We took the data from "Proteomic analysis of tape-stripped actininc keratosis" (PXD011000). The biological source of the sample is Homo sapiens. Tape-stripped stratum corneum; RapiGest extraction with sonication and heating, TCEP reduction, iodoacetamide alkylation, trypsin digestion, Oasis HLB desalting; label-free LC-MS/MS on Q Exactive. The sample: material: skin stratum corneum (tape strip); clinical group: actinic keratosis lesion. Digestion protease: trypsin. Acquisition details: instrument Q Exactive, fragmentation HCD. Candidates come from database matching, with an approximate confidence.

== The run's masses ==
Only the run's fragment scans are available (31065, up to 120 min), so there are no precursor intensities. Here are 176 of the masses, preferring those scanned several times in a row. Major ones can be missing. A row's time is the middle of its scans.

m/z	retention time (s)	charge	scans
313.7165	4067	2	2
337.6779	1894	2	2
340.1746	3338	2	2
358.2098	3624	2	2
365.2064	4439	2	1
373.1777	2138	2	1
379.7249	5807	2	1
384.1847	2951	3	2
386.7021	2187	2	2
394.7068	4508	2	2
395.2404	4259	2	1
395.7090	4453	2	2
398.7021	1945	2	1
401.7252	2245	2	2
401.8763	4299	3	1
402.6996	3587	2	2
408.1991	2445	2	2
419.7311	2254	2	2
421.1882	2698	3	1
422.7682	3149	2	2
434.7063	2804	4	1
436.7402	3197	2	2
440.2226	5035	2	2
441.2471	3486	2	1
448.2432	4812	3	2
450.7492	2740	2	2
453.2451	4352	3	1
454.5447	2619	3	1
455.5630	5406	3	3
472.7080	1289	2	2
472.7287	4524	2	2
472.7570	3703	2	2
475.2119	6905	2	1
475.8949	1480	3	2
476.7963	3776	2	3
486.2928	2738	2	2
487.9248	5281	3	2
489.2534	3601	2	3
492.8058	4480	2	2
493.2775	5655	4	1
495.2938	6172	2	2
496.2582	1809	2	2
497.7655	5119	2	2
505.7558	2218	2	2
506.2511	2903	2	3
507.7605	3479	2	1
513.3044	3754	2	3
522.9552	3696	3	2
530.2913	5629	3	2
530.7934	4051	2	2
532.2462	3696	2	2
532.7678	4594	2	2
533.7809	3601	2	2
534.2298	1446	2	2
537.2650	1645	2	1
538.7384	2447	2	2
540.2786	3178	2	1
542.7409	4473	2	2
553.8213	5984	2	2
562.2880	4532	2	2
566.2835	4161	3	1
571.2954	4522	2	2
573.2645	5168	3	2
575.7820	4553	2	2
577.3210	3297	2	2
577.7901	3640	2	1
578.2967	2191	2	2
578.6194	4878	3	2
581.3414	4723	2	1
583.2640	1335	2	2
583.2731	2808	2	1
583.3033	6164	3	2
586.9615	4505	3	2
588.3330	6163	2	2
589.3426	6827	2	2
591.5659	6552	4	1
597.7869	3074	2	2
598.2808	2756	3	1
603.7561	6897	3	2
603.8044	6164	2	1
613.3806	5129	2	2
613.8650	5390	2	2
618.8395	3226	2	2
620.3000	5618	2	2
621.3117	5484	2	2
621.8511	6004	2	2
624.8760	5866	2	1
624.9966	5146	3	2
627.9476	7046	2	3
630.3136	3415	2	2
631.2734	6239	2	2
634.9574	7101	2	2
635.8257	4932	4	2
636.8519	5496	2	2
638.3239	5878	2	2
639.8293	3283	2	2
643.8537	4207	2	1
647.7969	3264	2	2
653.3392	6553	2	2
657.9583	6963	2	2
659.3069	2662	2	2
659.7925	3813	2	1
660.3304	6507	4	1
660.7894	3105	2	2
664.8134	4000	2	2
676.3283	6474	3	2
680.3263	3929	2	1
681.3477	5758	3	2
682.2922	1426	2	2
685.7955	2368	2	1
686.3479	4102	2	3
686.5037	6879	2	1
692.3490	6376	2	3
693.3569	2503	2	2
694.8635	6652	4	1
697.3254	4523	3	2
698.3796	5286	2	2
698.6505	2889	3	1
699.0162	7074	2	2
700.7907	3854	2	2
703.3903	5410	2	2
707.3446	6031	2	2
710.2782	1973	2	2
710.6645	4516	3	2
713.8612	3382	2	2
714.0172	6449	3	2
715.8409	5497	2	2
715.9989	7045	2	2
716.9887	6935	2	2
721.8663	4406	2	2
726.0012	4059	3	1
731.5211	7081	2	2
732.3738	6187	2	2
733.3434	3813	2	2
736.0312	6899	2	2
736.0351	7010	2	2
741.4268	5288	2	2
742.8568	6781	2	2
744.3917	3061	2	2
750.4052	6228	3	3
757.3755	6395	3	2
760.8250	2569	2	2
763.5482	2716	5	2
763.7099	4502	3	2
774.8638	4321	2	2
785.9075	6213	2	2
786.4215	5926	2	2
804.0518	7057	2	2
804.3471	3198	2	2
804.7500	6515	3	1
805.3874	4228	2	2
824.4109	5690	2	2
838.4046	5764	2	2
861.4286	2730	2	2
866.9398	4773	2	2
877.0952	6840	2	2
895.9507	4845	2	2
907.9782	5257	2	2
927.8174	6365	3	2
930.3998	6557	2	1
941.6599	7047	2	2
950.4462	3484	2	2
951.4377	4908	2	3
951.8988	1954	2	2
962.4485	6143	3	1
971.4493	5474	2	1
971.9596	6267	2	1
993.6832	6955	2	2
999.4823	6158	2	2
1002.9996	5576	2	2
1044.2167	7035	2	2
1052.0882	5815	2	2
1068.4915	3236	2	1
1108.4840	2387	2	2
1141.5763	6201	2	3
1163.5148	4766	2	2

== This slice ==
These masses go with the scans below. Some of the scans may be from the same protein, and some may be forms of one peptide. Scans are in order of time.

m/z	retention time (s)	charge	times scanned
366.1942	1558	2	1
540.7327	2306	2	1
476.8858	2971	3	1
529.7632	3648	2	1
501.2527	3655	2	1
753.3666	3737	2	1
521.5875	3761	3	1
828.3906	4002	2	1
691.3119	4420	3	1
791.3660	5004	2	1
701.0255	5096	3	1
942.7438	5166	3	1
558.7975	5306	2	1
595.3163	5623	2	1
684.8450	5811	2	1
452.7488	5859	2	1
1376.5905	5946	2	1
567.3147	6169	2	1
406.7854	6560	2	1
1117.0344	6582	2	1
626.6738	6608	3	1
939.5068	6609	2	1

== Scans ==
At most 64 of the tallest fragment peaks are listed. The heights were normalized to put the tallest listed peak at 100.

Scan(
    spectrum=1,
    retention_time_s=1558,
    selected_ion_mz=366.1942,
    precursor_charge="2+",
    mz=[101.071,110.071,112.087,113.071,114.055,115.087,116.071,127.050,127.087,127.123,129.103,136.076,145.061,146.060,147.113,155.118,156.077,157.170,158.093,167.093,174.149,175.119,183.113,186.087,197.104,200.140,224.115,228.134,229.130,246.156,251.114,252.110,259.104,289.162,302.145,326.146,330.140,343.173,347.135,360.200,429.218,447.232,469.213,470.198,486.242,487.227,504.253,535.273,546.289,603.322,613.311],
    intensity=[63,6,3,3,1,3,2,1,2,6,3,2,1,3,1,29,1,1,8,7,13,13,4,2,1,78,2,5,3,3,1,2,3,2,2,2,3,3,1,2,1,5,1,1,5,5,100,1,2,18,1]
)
Peptide call: [+57.0215]-AVGSNAR, 85%
From: Protein-glutamine gamma-glutamyltransferase E (TGM3, Q08188)
Annotation:
mz,ion
175.12,y1
246.16,y2
360.20,y3
447.23,y4
504.25,y5
603.32,y6
228.13,b2
158.09,y1-NH3
229.13,y2-NH3
343.17,y3-NH3
429.22,y4-H2O
486.24,y5-H2O
487.23,y5-NH3
101.07,a1
200.14,a2
127.05,internal-GS-H2O
145.06,internal-GS
186.09,internal-NA
259.10,internal-GSN
330.14,internal-GSNA
112.09,imm R-NH3

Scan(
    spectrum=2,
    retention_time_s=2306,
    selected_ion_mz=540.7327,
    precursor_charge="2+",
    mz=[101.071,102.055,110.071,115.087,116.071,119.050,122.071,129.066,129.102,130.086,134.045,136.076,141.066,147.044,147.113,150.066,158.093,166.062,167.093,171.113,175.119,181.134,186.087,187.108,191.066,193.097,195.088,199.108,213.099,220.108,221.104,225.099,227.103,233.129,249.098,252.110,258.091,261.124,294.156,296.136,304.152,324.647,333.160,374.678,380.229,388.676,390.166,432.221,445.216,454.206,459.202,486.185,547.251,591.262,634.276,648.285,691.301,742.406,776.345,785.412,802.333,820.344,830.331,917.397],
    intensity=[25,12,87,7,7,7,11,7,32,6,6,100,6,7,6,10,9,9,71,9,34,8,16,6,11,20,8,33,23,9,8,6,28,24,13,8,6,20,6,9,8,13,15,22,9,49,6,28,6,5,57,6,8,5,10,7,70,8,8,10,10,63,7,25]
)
Peptide call: YPEGSDQER, 99%
From: Protein-glutamine gamma-glutamyltransferase E (TGM3, Q08188)
Annotation:
mz,ion
175.12,y1
432.22,y3
547.25,y4
634.28,y5
691.30,y6
820.34,y7
917.40,y8
459.20,y8^2
261.12,b2
390.17,b3
158.09,y1-NH3
802.33,y7-H2O
233.13,a2
486.19,internal-PEGSD
101.07,imm Q
102.06,imm E
136.08,imm Y

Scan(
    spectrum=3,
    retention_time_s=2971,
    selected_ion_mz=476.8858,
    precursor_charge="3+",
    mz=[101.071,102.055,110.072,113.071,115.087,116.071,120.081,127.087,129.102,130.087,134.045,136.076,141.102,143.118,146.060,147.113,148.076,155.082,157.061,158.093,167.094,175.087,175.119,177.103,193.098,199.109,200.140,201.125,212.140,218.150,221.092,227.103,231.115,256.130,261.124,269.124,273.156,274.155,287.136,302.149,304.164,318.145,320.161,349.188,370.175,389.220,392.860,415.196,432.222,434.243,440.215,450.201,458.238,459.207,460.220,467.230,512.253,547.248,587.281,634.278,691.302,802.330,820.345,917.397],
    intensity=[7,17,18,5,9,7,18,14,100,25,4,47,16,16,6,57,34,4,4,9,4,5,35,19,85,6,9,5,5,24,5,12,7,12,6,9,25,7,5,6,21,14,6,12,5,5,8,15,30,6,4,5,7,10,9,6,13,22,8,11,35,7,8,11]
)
Compared with scan 2, this peptide measures about 348.18 Da heavier. The peaks in common include that scan's y1, y3, y4, y5, y6, y7, y8 and y8^2.
Peptide call: [+57.0215]-YKYPEGSDQER, 90%
From: Protein-glutamine gamma-glutamyltransferase E (TGM3, Q08188)
Annotation:
mz,ion
175.12,y1
304.16,y2
432.22,y3
547.25,y4
634.28,y5
691.30,y6
820.35,y7
917.40,y8
459.21,y8^2
221.09,b1
349.19,b2
512.25,b3
158.09,y1-NH3
287.14,y2-NH3
415.20,y3-NH3
802.33,y7-H2O
450.20,y8-H2O^2
193.10,a1
389.22,internal-KYP
101.07,imm Q
102.06,imm E
136.08,imm Y

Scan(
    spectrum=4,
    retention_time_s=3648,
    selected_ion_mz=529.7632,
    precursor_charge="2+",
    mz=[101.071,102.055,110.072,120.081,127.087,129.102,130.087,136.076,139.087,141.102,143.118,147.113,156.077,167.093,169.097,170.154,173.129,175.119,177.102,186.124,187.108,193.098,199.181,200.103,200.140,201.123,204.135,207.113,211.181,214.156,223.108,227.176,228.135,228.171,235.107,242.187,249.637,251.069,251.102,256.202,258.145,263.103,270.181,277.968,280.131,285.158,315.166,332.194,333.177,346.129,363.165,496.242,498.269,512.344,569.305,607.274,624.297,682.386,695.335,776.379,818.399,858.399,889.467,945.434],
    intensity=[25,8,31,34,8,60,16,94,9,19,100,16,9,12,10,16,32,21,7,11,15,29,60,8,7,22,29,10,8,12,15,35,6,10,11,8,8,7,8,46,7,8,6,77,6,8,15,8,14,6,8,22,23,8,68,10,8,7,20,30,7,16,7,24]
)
Peptide call: ISYAQYE[+57.0215]K, 75%
From: Protein-glutamine gamma-glutamyltransferase E (TGM3, Q08188), if the peptide is right
Annotation:
mz,ion
147.11,y1
333.18,y2
496.24,y3
624.30,y4
695.34,y5
858.40,y6
945.43,y7
201.12,b2
129.10,y1-H2O
130.09,y1-NH3
315.17,y2-H2O
607.27,y4-NH3
173.13,a2
363.17,internal-YAQ
101.07,imm Q
136.08,imm Y

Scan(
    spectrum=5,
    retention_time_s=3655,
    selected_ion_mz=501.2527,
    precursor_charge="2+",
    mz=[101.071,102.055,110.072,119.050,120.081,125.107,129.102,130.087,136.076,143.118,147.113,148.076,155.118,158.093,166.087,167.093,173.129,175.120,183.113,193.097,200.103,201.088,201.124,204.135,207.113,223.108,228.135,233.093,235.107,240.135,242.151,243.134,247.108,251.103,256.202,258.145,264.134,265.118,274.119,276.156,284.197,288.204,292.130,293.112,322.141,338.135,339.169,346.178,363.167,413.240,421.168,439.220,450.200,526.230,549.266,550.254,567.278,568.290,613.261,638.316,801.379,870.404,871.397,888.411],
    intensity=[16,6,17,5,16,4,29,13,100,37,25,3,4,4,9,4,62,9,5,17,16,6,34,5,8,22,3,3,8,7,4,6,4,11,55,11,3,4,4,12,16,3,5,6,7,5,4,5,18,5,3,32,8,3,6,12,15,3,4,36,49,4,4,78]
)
Peptide call: ISYAQYEK, 99%
From: Protein-glutamine gamma-glutamyltransferase E (TGM3, Q08188)
Annotation:
mz,ion
147.11,y1
276.16,y2
439.22,y3
567.28,y4
638.32,y5
801.38,y6
888.41,y7
201.12,b2
129.10,y1-H2O
130.09,y1-NH3
258.15,y2-H2O
549.27,y4-H2O
550.25,y4-NH3
870.40,y7-H2O
183.11,b2-H2O
346.18,b3-H2O
173.13,a2
200.10,internal-AQ
207.11,internal-YA-CO
223.11,internal-SY-CO
233.09,internal-SY-H2O
235.11,internal-YA
251.10,internal-SY
264.13,internal-QY-CO
265.12,internal-YE-CO
292.13,internal-QY
293.11,internal-YE
322.14,internal-SYA
363.17,internal-YAQ
450.20,internal-SYAQ
526.23,internal-YAQY
101.07,imm Q
102.06,imm E
136.08,imm Y

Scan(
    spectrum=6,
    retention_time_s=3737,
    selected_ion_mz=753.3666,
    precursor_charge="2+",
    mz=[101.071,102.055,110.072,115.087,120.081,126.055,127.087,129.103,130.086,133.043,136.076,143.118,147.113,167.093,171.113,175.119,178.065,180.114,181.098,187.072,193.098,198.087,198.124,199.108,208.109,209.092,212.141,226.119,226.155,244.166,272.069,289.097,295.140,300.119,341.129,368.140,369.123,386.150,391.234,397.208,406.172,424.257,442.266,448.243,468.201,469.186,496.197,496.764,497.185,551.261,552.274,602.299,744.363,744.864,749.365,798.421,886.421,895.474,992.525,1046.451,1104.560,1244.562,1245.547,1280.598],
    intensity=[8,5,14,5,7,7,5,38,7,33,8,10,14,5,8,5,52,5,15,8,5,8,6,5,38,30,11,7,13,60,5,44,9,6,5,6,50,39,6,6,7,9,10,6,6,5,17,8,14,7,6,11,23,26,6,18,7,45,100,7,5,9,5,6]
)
Peptide call: QPC[+57.0215]QPPPVC[+57.0215]PTPK, 99%
From: Small proline-rich protein 2G (SPRR2G, Q9BYE4) (or a close relative)
Annotation:
mz,ion
147.11,y1
244.17,y2
442.27,y4
602.30,y5
798.42,y7
895.47,y8
448.24,y8^2
992.53,y9
496.76,y9^2
226.12,b2
386.15,b3
129.10,y1-H2O
130.09,y1-NH3
226.16,y2-H2O
424.26,y4-H2O
552.27,y10-NH3^2
208.11,b2-H2O
209.09,b2-NH3
368.14,b3-H2O
369.12,b3-NH3
496.20,b4-H2O
497.19,b4-NH3
886.42,b8-H2O
1046.45,b9-H2O
1244.56,b11-H2O
1245.55,b11-NH3
101.07,a1
198.12,a2
744.36,prec-H2O^2
171.11,internal-PT-CO
181.10,internal-PT-H2O
199.11,internal-PT
289.10,internal-C[+57.0215]Q
391.23,internal-PPPV
133.04,imm C(cam)
744.86,prec-H2O^2 iso1

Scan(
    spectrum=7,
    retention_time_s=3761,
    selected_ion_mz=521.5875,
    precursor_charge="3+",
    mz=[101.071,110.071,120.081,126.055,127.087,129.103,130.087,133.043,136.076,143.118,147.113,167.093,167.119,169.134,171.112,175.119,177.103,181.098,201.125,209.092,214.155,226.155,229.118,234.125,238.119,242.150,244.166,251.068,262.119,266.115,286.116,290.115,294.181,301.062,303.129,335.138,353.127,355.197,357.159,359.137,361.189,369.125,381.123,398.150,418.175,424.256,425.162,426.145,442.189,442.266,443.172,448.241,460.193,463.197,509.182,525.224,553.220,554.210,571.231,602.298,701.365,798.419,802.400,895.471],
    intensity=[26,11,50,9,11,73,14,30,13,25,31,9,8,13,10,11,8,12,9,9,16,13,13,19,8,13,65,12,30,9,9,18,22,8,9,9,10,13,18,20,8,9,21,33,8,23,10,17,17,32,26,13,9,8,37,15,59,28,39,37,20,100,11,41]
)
Against scan 6, this peptide measures about 57.02 Da heavier. Recurring here: scan 6's y1, y2, y4, y5, y7, y8 and y8^2. Moved by the same mass: scan 6's b3 to 443.17.
Peptide call: [+57.0215]-QPC[+57.0215]QPPPVC[+57.0215]PTPK, 50%
From: Small proline-rich protein 2G (SPRR2G, Q9BYE4) (or a close relative), if the peptide is right
Annotation:
mz,ion
147.11,y1
244.17,y2
442.27,y4
602.30,y5
701.37,y6
798.42,y7
895.47,y8
448.24,y8^2
443.17,b3
571.23,b4
129.10,y1-H2O
130.09,y1-NH3
226.16,y2-H2O
424.26,y4-H2O
266.12,b2-NH3
425.16,b3-H2O
426.15,b3-NH3
553.22,b4-H2O
294.18,internal-PPV
357.16,internal-PVC[+57.0215]
359.14,internal-C[+57.0215]PT
101.07,imm Q
133.04,imm C(cam)

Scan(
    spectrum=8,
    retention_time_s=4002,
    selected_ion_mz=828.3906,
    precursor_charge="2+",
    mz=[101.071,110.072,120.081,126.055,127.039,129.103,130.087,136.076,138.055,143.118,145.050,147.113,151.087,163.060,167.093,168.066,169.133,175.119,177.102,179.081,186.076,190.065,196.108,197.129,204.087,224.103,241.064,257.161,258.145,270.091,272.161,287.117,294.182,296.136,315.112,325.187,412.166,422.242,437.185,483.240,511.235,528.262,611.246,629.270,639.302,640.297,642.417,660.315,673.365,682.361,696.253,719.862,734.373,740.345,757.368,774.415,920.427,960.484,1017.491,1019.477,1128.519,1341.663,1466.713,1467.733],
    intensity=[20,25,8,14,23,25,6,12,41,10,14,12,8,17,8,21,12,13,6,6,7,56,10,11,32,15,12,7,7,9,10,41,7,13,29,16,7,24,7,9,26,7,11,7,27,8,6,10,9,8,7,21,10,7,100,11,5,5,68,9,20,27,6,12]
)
Peptide call: [+57.0215]-C[+57.0215]PPVQPYPPC[+57.0215]QQK, 90%
From: Small proline-rich protein 2G (SPRR2G, Q9BYE4)
Annotation:
mz,ion
147.11,y1
660.32,y5
757.37,y6
920.43,y7
1017.49,y8
1341.66,y11
719.86,y12^2
315.11,b2
412.17,b3
511.24,b4
129.10,y1-H2O
130.09,y1-NH3
257.16,y2-H2O
258.15,y2-NH3
740.35,y6-NH3
1128.52,y9-NH3
190.07,a1
287.12,a2
483.24,a4
169.13,internal-PV-CO
197.13,internal-PV
294.18,internal-PPV
325.19,internal-PVQ
422.24,internal-PPVQ
682.36,internal-PPVQPY
101.07,imm Q
136.08,imm Y

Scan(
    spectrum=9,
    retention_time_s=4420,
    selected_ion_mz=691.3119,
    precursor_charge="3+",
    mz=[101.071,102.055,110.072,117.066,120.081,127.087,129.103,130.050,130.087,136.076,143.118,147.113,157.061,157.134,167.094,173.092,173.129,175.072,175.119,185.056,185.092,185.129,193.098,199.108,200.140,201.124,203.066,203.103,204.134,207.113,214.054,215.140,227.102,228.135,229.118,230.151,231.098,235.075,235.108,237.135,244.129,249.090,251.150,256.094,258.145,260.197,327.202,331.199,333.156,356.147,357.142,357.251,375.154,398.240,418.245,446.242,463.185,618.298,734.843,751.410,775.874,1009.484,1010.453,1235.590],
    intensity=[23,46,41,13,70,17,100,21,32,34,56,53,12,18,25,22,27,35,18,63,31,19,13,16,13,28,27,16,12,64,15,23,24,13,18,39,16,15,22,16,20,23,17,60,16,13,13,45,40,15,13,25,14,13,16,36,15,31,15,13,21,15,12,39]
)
Peptide call: DSATM[+15.9949]SLDPEEEAEH[+57.0215]PIK, 60% or DSATM[+15.9949]SLDPEEEAE[+57.0215]HPIK, 10%
Localization is not certain.
From: Protein-glutamine gamma-glutamyltransferase E (TGM3, Q08188), if the peptide is right
Annotation for the first candidate:
mz,ion
147.11,y1
260.20,y2
357.25,y3
751.41,y6
1009.48,y8
1235.59,y10
618.30,y10^2
775.87,y13^2
203.07,b2
375.15,b4
129.10,y1-H2O
130.09,y1-NH3
185.06,b2-H2O
256.09,b3-H2O
357.14,b4-H2O
175.07,a2
356.15,internal-PEE
463.19,internal-M[+15.9949]SLD
102.06,imm E
110.07,imm H

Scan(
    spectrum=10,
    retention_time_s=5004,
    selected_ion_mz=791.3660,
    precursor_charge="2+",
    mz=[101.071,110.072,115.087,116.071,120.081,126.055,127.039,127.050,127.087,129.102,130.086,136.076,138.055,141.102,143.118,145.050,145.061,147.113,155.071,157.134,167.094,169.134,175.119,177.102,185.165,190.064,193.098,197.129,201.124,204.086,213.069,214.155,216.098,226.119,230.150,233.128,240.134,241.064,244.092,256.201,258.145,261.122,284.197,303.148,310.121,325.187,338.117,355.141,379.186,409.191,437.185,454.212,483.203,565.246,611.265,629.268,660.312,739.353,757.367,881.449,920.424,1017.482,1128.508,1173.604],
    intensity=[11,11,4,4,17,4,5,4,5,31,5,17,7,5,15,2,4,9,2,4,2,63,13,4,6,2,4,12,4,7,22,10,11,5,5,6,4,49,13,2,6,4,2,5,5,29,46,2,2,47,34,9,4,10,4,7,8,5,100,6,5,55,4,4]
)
Compared with scan 8, the neutral mass is about 74.05 Da lighter. The peaks in common include scan 8's y1, y5, y6, y7 and y8. Shifted by that mass: scan 8's b2 to 241.06, b3 to 338.12, b4 to 437.19.
Peptide call: C[+39.9949]PPVQPYPPC[+57.0215]QQK, 75%
From: Small proline-rich protein 2G (SPRR2G, Q9BYE4), if the peptide is right
Annotation:
mz,ion
147.11,y1
660.31,y5
757.37,y6
379.19,y6^2
920.42,y7
1017.48,y8
241.06,b2
338.12,b3
437.19,b4
565.25,b5
129.10,y1-H2O
130.09,y1-NH3
258.15,y2-NH3
1128.51,y9-NH3
213.07,a2
310.12,a3
409.19,a4
169.13,internal-PV-CO
197.13,internal-PV
226.12,internal-QP
233.13,internal-PY-CO
261.12,internal-PY
325.19,internal-PVQ
355.14,internal-PPC[+57.0215]
483.20,internal-PPC[+57.0215]Q
611.27,internal-PPC[+57.0215]QQ
101.07,imm Q
136.08,imm Y

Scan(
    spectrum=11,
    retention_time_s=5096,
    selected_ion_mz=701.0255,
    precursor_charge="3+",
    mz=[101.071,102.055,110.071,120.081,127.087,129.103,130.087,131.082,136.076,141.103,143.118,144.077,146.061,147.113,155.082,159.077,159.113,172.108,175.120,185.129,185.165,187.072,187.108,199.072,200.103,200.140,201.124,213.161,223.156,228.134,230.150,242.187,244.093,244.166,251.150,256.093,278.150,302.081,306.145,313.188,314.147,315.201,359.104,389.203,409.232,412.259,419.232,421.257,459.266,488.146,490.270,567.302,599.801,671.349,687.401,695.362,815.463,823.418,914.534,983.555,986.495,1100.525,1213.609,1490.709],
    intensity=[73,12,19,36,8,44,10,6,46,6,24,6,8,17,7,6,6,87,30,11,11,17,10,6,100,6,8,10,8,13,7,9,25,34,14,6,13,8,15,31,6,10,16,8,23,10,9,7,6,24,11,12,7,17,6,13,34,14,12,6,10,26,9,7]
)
Peptide call: [+57.0215]-AALVAQNYINYQQGTPHR, 70%
From: Latexin (LXN, Q9BS40), if the peptide is right
Annotation:
mz,ion
175.12,y1
409.23,y3
567.30,y5
695.36,y6
823.42,y7
1100.53,y9
1213.61,y10
1490.71,y12
200.10,b2
313.19,b3
412.26,b4
101.07,a1
172.11,a2
131.08,internal-GT-CO
159.08,internal-GT
185.13,internal-AL
185.17,internal-LV-CO
200.14,internal-IN-CO
213.16,internal-LV
228.13,internal-IN
314.15,internal-AQN
110.07,imm H
136.08,imm Y

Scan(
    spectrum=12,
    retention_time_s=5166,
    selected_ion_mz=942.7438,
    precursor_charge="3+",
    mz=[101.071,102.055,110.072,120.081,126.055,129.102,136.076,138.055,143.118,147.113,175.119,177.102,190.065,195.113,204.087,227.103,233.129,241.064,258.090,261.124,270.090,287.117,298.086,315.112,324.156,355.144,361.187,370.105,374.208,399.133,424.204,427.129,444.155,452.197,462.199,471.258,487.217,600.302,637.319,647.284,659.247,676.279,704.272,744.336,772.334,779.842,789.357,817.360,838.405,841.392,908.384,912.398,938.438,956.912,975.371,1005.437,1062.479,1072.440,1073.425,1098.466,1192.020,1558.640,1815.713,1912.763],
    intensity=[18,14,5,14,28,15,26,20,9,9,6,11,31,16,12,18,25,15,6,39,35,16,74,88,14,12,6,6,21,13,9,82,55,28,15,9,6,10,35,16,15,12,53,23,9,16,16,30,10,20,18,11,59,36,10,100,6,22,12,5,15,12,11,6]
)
Peptide call: [+57.0215]-C[+57.0215]PEPYLPPPC[+57.0215]PPEHC[+57.0215]PPPPC[+57.0215]QDK, 50% or C[+57.0215]PE[+57.0215]PYLPPPC[+57.0215]PPEHC[+57.0215]PPPPC[+57.0215]QDK, 15%
Localization is not certain.
From: Small proline-rich protein 2G (SPRR2G, Q9BYE4), if the peptide is right
Annotation for the first candidate:
mz,ion
147.11,y1
647.28,y5
744.34,y6
841.39,y7
938.44,y8
1098.47,y9
779.84,y13^2
908.38,y15^2
956.91,y16^2
1005.44,y17^2
315.11,b2
444.16,b3
704.27,b5
817.36,b6
129.10,y1-H2O
190.07,a1
287.12,a2
676.28,a5
789.36,a6
195.11,internal-PP
227.10,internal-PE
233.13,internal-PY-CO
258.09,internal-PC[+57.0215]
261.12,internal-PY
324.16,internal-PEP
355.14,internal-PPC[+57.0215]
374.21,internal-PYL
452.20,internal-PPPC[+57.0215]
471.26,internal-PYLP
487.22,internal-PEPY
600.30,internal-PEPYL
101.07,imm Q
102.06,imm E
110.07,imm H
136.08,imm Y

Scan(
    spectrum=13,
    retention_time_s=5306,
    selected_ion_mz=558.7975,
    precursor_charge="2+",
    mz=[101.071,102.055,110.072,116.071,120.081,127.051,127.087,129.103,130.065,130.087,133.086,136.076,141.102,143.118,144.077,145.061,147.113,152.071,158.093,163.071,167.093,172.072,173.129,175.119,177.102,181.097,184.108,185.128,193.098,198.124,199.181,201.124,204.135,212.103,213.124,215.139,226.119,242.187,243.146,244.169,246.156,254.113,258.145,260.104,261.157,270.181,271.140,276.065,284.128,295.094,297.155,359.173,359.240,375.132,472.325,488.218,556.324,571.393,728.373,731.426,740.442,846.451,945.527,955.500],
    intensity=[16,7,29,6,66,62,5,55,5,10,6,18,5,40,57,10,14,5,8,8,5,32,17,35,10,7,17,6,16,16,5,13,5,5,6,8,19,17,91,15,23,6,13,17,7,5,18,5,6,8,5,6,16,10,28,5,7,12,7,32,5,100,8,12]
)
Peptide call: [+57.0215]-NVDC[+57.0215]VLLAR, 80%
From: S-methyl-5'-thioadenosine phosphorylase (MTAP, Q13126), if the peptide is right
Annotation:
mz,ion
175.12,y1
246.16,y2
359.24,y3
472.33,y4
571.39,y5
731.43,y6
846.45,y7
945.53,y8
172.07,b1
271.14,b2
158.09,y1-NH3
254.11,b2-NH3
144.08,a1
243.15,a2
185.13,internal-LA
276.07,internal-DC[+57.0215]
375.13,internal-VDC[+57.0215]
488.22,internal-DC[+57.0215]VL

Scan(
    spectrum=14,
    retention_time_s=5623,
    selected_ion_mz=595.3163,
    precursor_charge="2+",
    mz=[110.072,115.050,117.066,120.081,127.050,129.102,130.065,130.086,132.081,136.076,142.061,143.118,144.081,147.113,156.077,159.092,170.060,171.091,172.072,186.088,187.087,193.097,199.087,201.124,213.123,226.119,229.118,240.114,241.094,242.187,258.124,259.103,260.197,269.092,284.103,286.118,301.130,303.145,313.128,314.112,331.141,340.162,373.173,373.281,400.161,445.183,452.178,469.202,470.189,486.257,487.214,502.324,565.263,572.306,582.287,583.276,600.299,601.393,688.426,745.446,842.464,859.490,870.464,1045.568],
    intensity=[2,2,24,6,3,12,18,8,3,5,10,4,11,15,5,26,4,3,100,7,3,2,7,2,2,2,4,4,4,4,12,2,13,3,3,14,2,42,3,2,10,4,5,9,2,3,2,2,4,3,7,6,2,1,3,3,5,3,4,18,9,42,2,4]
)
Peptide call: [+57.0215]-SWNGSVEILK, 85%
From: Protein-glutamine gamma-glutamyltransferase E (TGM3, Q08188)
Annotation:
mz,ion
147.11,y1
260.20,y2
373.28,y3
502.32,y4
601.39,y5
688.43,y6
745.45,y7
859.49,y8
1045.57,y9
331.14,b2
445.18,b3
129.10,y1-H2O
130.09,y1-NH3
242.19,y2-H2O
842.46,y8-NH3
313.13,b2-H2O
117.07,a1
303.15,a2
172.07,internal-NG
201.12,internal-VE-CO
229.12,internal-VE
241.09,internal-NGS-H2O
259.10,internal-NGS
301.13,internal-WN
373.17,internal-GSVE
159.09,imm W

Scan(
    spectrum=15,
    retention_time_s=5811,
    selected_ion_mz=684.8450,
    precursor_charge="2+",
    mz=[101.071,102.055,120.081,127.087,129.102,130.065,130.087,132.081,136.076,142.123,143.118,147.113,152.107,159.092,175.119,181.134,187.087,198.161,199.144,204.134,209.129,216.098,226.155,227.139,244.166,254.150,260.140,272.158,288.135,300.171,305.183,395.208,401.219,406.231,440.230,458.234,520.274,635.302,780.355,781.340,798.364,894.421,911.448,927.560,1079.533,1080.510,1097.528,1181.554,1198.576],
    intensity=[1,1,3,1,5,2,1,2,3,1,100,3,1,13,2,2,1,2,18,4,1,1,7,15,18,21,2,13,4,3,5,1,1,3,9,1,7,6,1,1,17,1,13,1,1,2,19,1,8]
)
Peptide call: [+57.0215]-ITWLYDNTTGK, 85%
From: Protein-glutamine gamma-glutamyltransferase E (TGM3, Q08188)
Annotation:
mz,ion
147.11,y1
204.13,y2
305.18,y3
406.23,y4
520.27,y5
635.30,y6
798.36,y7
911.45,y8
1097.53,y9
1198.58,y10
272.16,b2
129.10,y1-H2O
130.09,y1-NH3
780.36,y7-H2O
781.34,y7-NH3
894.42,y8-NH3
1080.51,y9-NH3
1181.55,y10-NH3
254.15,b2-H2O
440.23,b3-H2O
143.12,a1
244.17,a2
216.10,internal-NT
260.14,internal-TW-CO
288.14,internal-TW
300.17,internal-WL
401.22,internal-TWL
136.08,imm Y
159.09,imm W

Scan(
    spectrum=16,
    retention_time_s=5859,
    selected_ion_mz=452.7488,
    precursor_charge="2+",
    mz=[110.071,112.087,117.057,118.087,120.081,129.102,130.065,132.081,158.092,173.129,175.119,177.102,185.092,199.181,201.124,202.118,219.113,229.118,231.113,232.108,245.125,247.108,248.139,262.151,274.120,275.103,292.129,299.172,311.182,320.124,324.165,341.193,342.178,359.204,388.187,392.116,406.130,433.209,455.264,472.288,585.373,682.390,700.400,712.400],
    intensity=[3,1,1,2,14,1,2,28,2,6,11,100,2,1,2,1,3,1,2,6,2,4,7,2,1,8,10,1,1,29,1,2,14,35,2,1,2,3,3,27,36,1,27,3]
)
Peptide call: [+57.0215]-FDILPSR, 90%
From: Protein-glutamine gamma-glutamyltransferase E (TGM3, Q08188)
Annotation:
mz,ion
175.12,y1
262.15,y2
359.20,y3
472.29,y4
585.37,y5
700.40,y6
320.12,b2
433.21,b3
158.09,y1-NH3
245.13,y2-NH3
341.19,y3-H2O
342.18,y3-NH3
455.26,y4-NH3
682.39,y6-H2O
177.10,a1
292.13,a2
185.09,internal-PS
201.12,internal-DI-CO
229.12,internal-DI
112.09,imm R-NH3
120.08,imm F

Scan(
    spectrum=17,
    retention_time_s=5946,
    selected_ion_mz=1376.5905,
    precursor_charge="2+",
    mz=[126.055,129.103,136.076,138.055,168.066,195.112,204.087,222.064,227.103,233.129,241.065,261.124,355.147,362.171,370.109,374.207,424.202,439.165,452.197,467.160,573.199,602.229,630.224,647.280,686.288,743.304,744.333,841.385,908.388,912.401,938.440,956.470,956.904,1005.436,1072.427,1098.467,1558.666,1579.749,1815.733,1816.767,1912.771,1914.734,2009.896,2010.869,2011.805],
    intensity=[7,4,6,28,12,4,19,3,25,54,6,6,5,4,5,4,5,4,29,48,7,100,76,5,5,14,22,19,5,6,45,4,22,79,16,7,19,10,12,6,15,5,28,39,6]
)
Peptide call: C[+39.9949]PEPYLPPPC[+57.0215]PPEHC[+57.0215]PPPPC[+57.0215]QDK, 75%
From: Small proline-rich protein 2G (SPRR2G, Q9BYE4), if the peptide is right
Annotation:
mz,ion
647.28,y5
744.33,y6
841.39,y7
938.44,y8
1098.47,y9
1558.67,y13
1815.73,y15
908.39,y15^2
956.90,y16^2
2009.90,y17
1005.44,y17^2
241.07,b2
370.11,b3
467.16,b4
630.22,b5
743.30,b6
129.10,y1-H2O
439.17,a4
602.23,a5
195.11,internal-PP
227.10,internal-PE
233.13,internal-PY-CO
261.12,internal-PY
374.21,internal-PYL
452.20,internal-PPPC[+57.0215]
136.08,imm Y

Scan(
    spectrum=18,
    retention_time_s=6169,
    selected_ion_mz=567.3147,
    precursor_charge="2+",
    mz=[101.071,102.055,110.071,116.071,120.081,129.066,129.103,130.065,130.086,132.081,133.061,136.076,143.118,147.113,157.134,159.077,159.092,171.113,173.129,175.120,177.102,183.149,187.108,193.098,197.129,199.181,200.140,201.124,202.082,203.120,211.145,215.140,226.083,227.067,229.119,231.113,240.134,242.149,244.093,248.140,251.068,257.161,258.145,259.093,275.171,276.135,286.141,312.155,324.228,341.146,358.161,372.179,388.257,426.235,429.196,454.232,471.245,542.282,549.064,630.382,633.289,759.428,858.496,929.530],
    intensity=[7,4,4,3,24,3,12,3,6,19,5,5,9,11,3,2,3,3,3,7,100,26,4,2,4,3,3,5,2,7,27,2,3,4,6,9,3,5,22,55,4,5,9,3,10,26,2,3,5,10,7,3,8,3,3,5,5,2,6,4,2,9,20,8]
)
Peptide call: [+57.0215]-FAVEEIIQK, 85%
From: Latexin (LXN, Q9BS40)
Annotation:
mz,ion
147.11,y1
275.17,y2
388.26,y3
630.38,y5
759.43,y6
858.50,y7
929.53,y8
276.14,b2
633.29,b5
129.10,y1-H2O
130.09,y1-NH3
257.16,y2-H2O
258.15,y2-NH3
177.10,a1
248.14,a2
143.12,internal-AV-CO
171.11,internal-AV
201.12,internal-VE-CO
229.12,internal-VE
242.15,internal-IQ
259.09,internal-EE
358.16,internal-VEE
372.18,internal-EEI
429.20,internal-AVEE
471.25,internal-VEEI
101.07,imm Q
102.06,imm E
120.08,imm F

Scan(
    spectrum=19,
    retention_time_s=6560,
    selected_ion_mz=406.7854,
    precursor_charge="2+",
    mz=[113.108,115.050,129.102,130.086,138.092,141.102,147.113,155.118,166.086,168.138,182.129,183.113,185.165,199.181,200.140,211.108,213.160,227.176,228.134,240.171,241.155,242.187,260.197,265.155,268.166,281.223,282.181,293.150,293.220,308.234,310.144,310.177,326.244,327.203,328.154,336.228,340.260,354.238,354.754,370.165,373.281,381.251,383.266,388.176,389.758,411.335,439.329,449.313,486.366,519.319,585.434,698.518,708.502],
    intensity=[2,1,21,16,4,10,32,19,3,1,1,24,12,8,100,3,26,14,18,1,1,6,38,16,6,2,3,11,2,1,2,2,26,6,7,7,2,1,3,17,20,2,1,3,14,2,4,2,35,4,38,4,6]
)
Peptide call: NLVLLLK, 99%
From: Protein-glutamine gamma-glutamyltransferase E (TGM3, Q08188)
Annotation:
mz,ion
147.11,y1
260.20,y2
373.28,y3
486.37,y4
585.43,y5
293.22,y5^2
698.52,y6
228.13,b2
327.20,b3
129.10,y1-H2O
130.09,y1-NH3
242.19,y2-H2O
211.11,b2-NH3
310.18,b3-NH3
200.14,a2
185.17,internal-LV-CO
199.18,internal-LL-CO
213.16,internal-LV
227.18,internal-LL
326.24,internal-LVL
340.26,internal-LLL
439.33,internal-LVLL

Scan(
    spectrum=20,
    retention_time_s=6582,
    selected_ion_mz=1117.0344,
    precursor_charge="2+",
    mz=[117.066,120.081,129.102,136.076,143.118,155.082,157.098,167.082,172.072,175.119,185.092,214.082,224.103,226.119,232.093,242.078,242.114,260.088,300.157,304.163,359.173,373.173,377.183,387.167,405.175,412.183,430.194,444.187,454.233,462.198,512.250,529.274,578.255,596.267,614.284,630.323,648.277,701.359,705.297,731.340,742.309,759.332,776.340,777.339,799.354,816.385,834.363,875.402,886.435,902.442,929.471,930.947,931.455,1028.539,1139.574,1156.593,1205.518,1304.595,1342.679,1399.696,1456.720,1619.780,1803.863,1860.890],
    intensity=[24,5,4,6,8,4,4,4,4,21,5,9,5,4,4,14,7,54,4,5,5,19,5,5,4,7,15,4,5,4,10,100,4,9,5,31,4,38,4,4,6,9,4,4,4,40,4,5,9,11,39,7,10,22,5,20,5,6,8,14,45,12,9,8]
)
Peptide call: [+57.0215]-SDLGPSYGGWQVLDATPQER, 65%
From: Protein-glutamine gamma-glutamyltransferase E (TGM3, Q08188), if the peptide is right
Annotation:
mz,ion
175.12,y1
304.16,y2
529.27,y4
630.32,y5
701.36,y6
816.39,y7
929.47,y8
1028.54,y9
1156.59,y10
1342.68,y11
1399.70,y12
1456.72,y13
1619.78,y14
1803.86,y16
902.44,y16^2
1860.89,y17
930.95,y17^2
260.09,b2
373.17,b3
430.19,b4
614.28,b6
777.34,b7
834.36,b8
1205.52,b11
1304.60,b12
512.25,y4-NH3
799.35,y7-NH3
1139.57,y10-NH3
242.08,b2-H2O
412.18,b4-H2O
596.27,b6-H2O
759.33,b7-H2O
117.07,a1
232.09,a2
155.08,internal-GP
157.10,internal-PS-CO
167.08,internal-PS-H2O
185.09,internal-PS
224.10,internal-GPS-H2O
226.12,internal-PQ
242.11,internal-GPS
300.16,internal-LDA
405.18,internal-GPSY
462.20,internal-PSYGG
648.28,internal-PSYGGW
136.08,imm Y
931.46,y17^2 iso1

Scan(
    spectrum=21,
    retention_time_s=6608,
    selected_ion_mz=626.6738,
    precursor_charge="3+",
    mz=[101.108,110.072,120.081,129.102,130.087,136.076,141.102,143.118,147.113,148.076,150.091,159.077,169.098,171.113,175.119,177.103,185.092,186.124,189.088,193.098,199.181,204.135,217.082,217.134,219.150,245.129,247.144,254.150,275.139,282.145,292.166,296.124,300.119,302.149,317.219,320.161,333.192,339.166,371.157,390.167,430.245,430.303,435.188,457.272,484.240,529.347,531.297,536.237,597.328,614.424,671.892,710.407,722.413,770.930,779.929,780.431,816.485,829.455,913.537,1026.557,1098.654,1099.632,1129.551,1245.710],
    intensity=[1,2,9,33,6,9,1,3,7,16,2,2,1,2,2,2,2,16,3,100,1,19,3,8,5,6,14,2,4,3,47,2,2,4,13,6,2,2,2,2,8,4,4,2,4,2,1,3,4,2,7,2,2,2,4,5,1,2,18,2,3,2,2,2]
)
Peptide call: [+57.0215]-YVDTPFGKPSDALILGK, 85%
From: S-methyl-5'-thioadenosine phosphorylase (MTAP, Q13126)
Annotation:
mz,ion
147.11,y1
204.14,y2
317.22,y3
430.30,y4
614.42,y6
816.49,y8
913.54,y9
457.27,y9^2
1098.65,y11
671.89,y13^2
722.41,y14^2
779.93,y15^2
829.46,y16^2
320.16,b2
435.19,b3
536.24,b4
129.10,y1-H2O
130.09,y1-NH3
186.12,y2-H2O
770.93,y15-H2O^2
302.15,b2-H2O
193.10,a1
292.17,a2
143.12,internal-LG-CO
171.11,internal-LG
185.09,internal-PS
189.09,internal-DT-CO
217.08,internal-DT
217.13,internal-PF-CO
245.13,internal-PF
300.12,internal-PSD
333.19,internal-FGK
371.16,internal-PSDA
430.25,internal-PFGK
484.24,internal-PSDAL
597.33,internal-PSDALI
101.11,imm K
120.08,imm F
136.08,imm Y
780.43,y15^2 iso1

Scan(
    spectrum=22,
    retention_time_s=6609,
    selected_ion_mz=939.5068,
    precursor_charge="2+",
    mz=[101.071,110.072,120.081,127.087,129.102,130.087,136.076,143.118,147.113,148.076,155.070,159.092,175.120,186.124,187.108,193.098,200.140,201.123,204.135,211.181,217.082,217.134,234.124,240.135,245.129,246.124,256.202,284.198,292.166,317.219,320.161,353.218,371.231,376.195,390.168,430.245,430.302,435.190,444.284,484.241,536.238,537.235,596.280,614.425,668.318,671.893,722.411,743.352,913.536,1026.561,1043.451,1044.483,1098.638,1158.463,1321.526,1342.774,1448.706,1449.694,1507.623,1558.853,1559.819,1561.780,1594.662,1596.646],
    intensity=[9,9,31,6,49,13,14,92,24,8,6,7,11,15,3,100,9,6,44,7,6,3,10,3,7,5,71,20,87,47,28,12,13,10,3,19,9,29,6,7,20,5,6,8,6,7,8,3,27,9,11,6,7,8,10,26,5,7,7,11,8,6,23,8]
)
The same neutral mass as scan 21, in a different charge state and at about the same time. The peaks in common include scan 21's y1, y2, y3, y4, y6, y9, y13^2 and y14^2.
Peptide call: [+57.0215]-YVDTPFGKPSDALILGK, 70%
From: S-methyl-5'-thioadenosine phosphorylase (MTAP, Q13126), if the peptide is right
Annotation:
mz,ion
147.11,y1
204.14,y2
317.22,y3
430.30,y4
614.43,y6
913.54,y9
1342.77,y13
671.89,y13^2
722.41,y14^2
1558.85,y15
320.16,b2
435.19,b3
536.24,b4
668.32,b12^2
1448.71,b13
1561.78,b14
129.10,y1-H2O
130.09,y1-NH3
186.12,y2-H2O
187.11,y2-NH3
193.10,a1
292.17,a2
217.08,internal-DT
217.13,internal-PF-CO
245.13,internal-PF
284.20,internal-ILG
430.25,internal-PFGK
484.24,internal-PSDAL
120.08,imm F
136.08,imm Y

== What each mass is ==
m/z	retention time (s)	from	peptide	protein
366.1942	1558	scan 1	[+57.0215]-AVGSNAR	TGM3
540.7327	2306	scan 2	YPEGSDQER	TGM3
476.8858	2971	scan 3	[+57.0215]-YKYPEGSDQER	TGM3
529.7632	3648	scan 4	ISYAQYE[+57.0215]K (uncertain)	TGM3, if the peptide is right
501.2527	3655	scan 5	ISYAQYEK	TGM3
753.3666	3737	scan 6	QPC[+57.0215]QPPPVC[+57.0215]PTPK	SPRR2G (or a close relative)
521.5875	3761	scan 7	[+57.0215]-QPC[+57.0215]QPPPVC[+57.0215]PTPK (uncertain)	SPRR2G (or a close relative), if the peptide is right
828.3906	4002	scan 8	[+57.0215]-C[+57.0215]PPVQPYPPC[+57.0215]QQK	SPRR2G
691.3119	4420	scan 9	DSATM[+15.9949]SLDPEEEAEH[+57.0215]PIK (uncertain)	TGM3, if the peptide is right
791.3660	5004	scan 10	C[+39.9949]PPVQPYPPC[+57.0215]QQK (uncertain)	SPRR2G, if the peptide is right
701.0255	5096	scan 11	[+57.0215]-AALVAQNYINYQQGTPHR (uncertain)	LXN, if the peptide is right
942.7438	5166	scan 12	[+57.0215]-C[+57.0215]PEPYLPPPC[+57.0215]PPEHC[+57.0215]PPPPC[+57.0215]QDK (only a guess)	SPRR2G, if the peptide is right
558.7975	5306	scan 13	[+57.0215]-NVDC[+57.0215]VLLAR (uncertain)	MTAP, if the peptide is right
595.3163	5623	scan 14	[+57.0215]-SWNGSVEILK	TGM3
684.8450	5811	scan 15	[+57.0215]-ITWLYDNTTGK	TGM3
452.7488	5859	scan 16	[+57.0215]-FDILPSR	TGM3
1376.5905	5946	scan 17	C[+39.9949]PEPYLPPPC[+57.0215]PPEHC[+57.0215]PPPPC[+57.0215]QDK (uncertain)	SPRR2G, if the peptide is right
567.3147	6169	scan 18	[+57.0215]-FAVEEIIQK	LXN
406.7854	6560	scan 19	NLVLLLK	TGM3
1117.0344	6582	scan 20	[+57.0215]-SDLGPSYGGWQVLDATPQER (uncertain)	TGM3, if the peptide is right
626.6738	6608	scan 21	[+57.0215]-YVDTPFGKPSDALILGK	MTAP
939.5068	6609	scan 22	[+57.0215]-YVDTPFGKPSDALILGK (uncertain)	MTAP, if the peptide is right

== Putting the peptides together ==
- Scans 1, 2, 3, 5, 14, 15, 16 and 19: 8 peptides of Protein-glutamine gamma-glutamyltransferase E (TGM3, Q08188). These scans cover residues 249-258, 398-408, 427-433, 440-450, 500-506, 555-562 and 659-665 of its 693 residues. Scans 4, 9 and 20 may belong here too.
- Scans 6 and 8: 2 peptides of Small proline-rich protein 2G (SPRR2G, Q9BYE4). These scans cover residues 10-22 and 55-67 of its 73 residues. 1 of the peptides could also come from a close relative. Scans 7, 10, 12 and 17 may belong here too.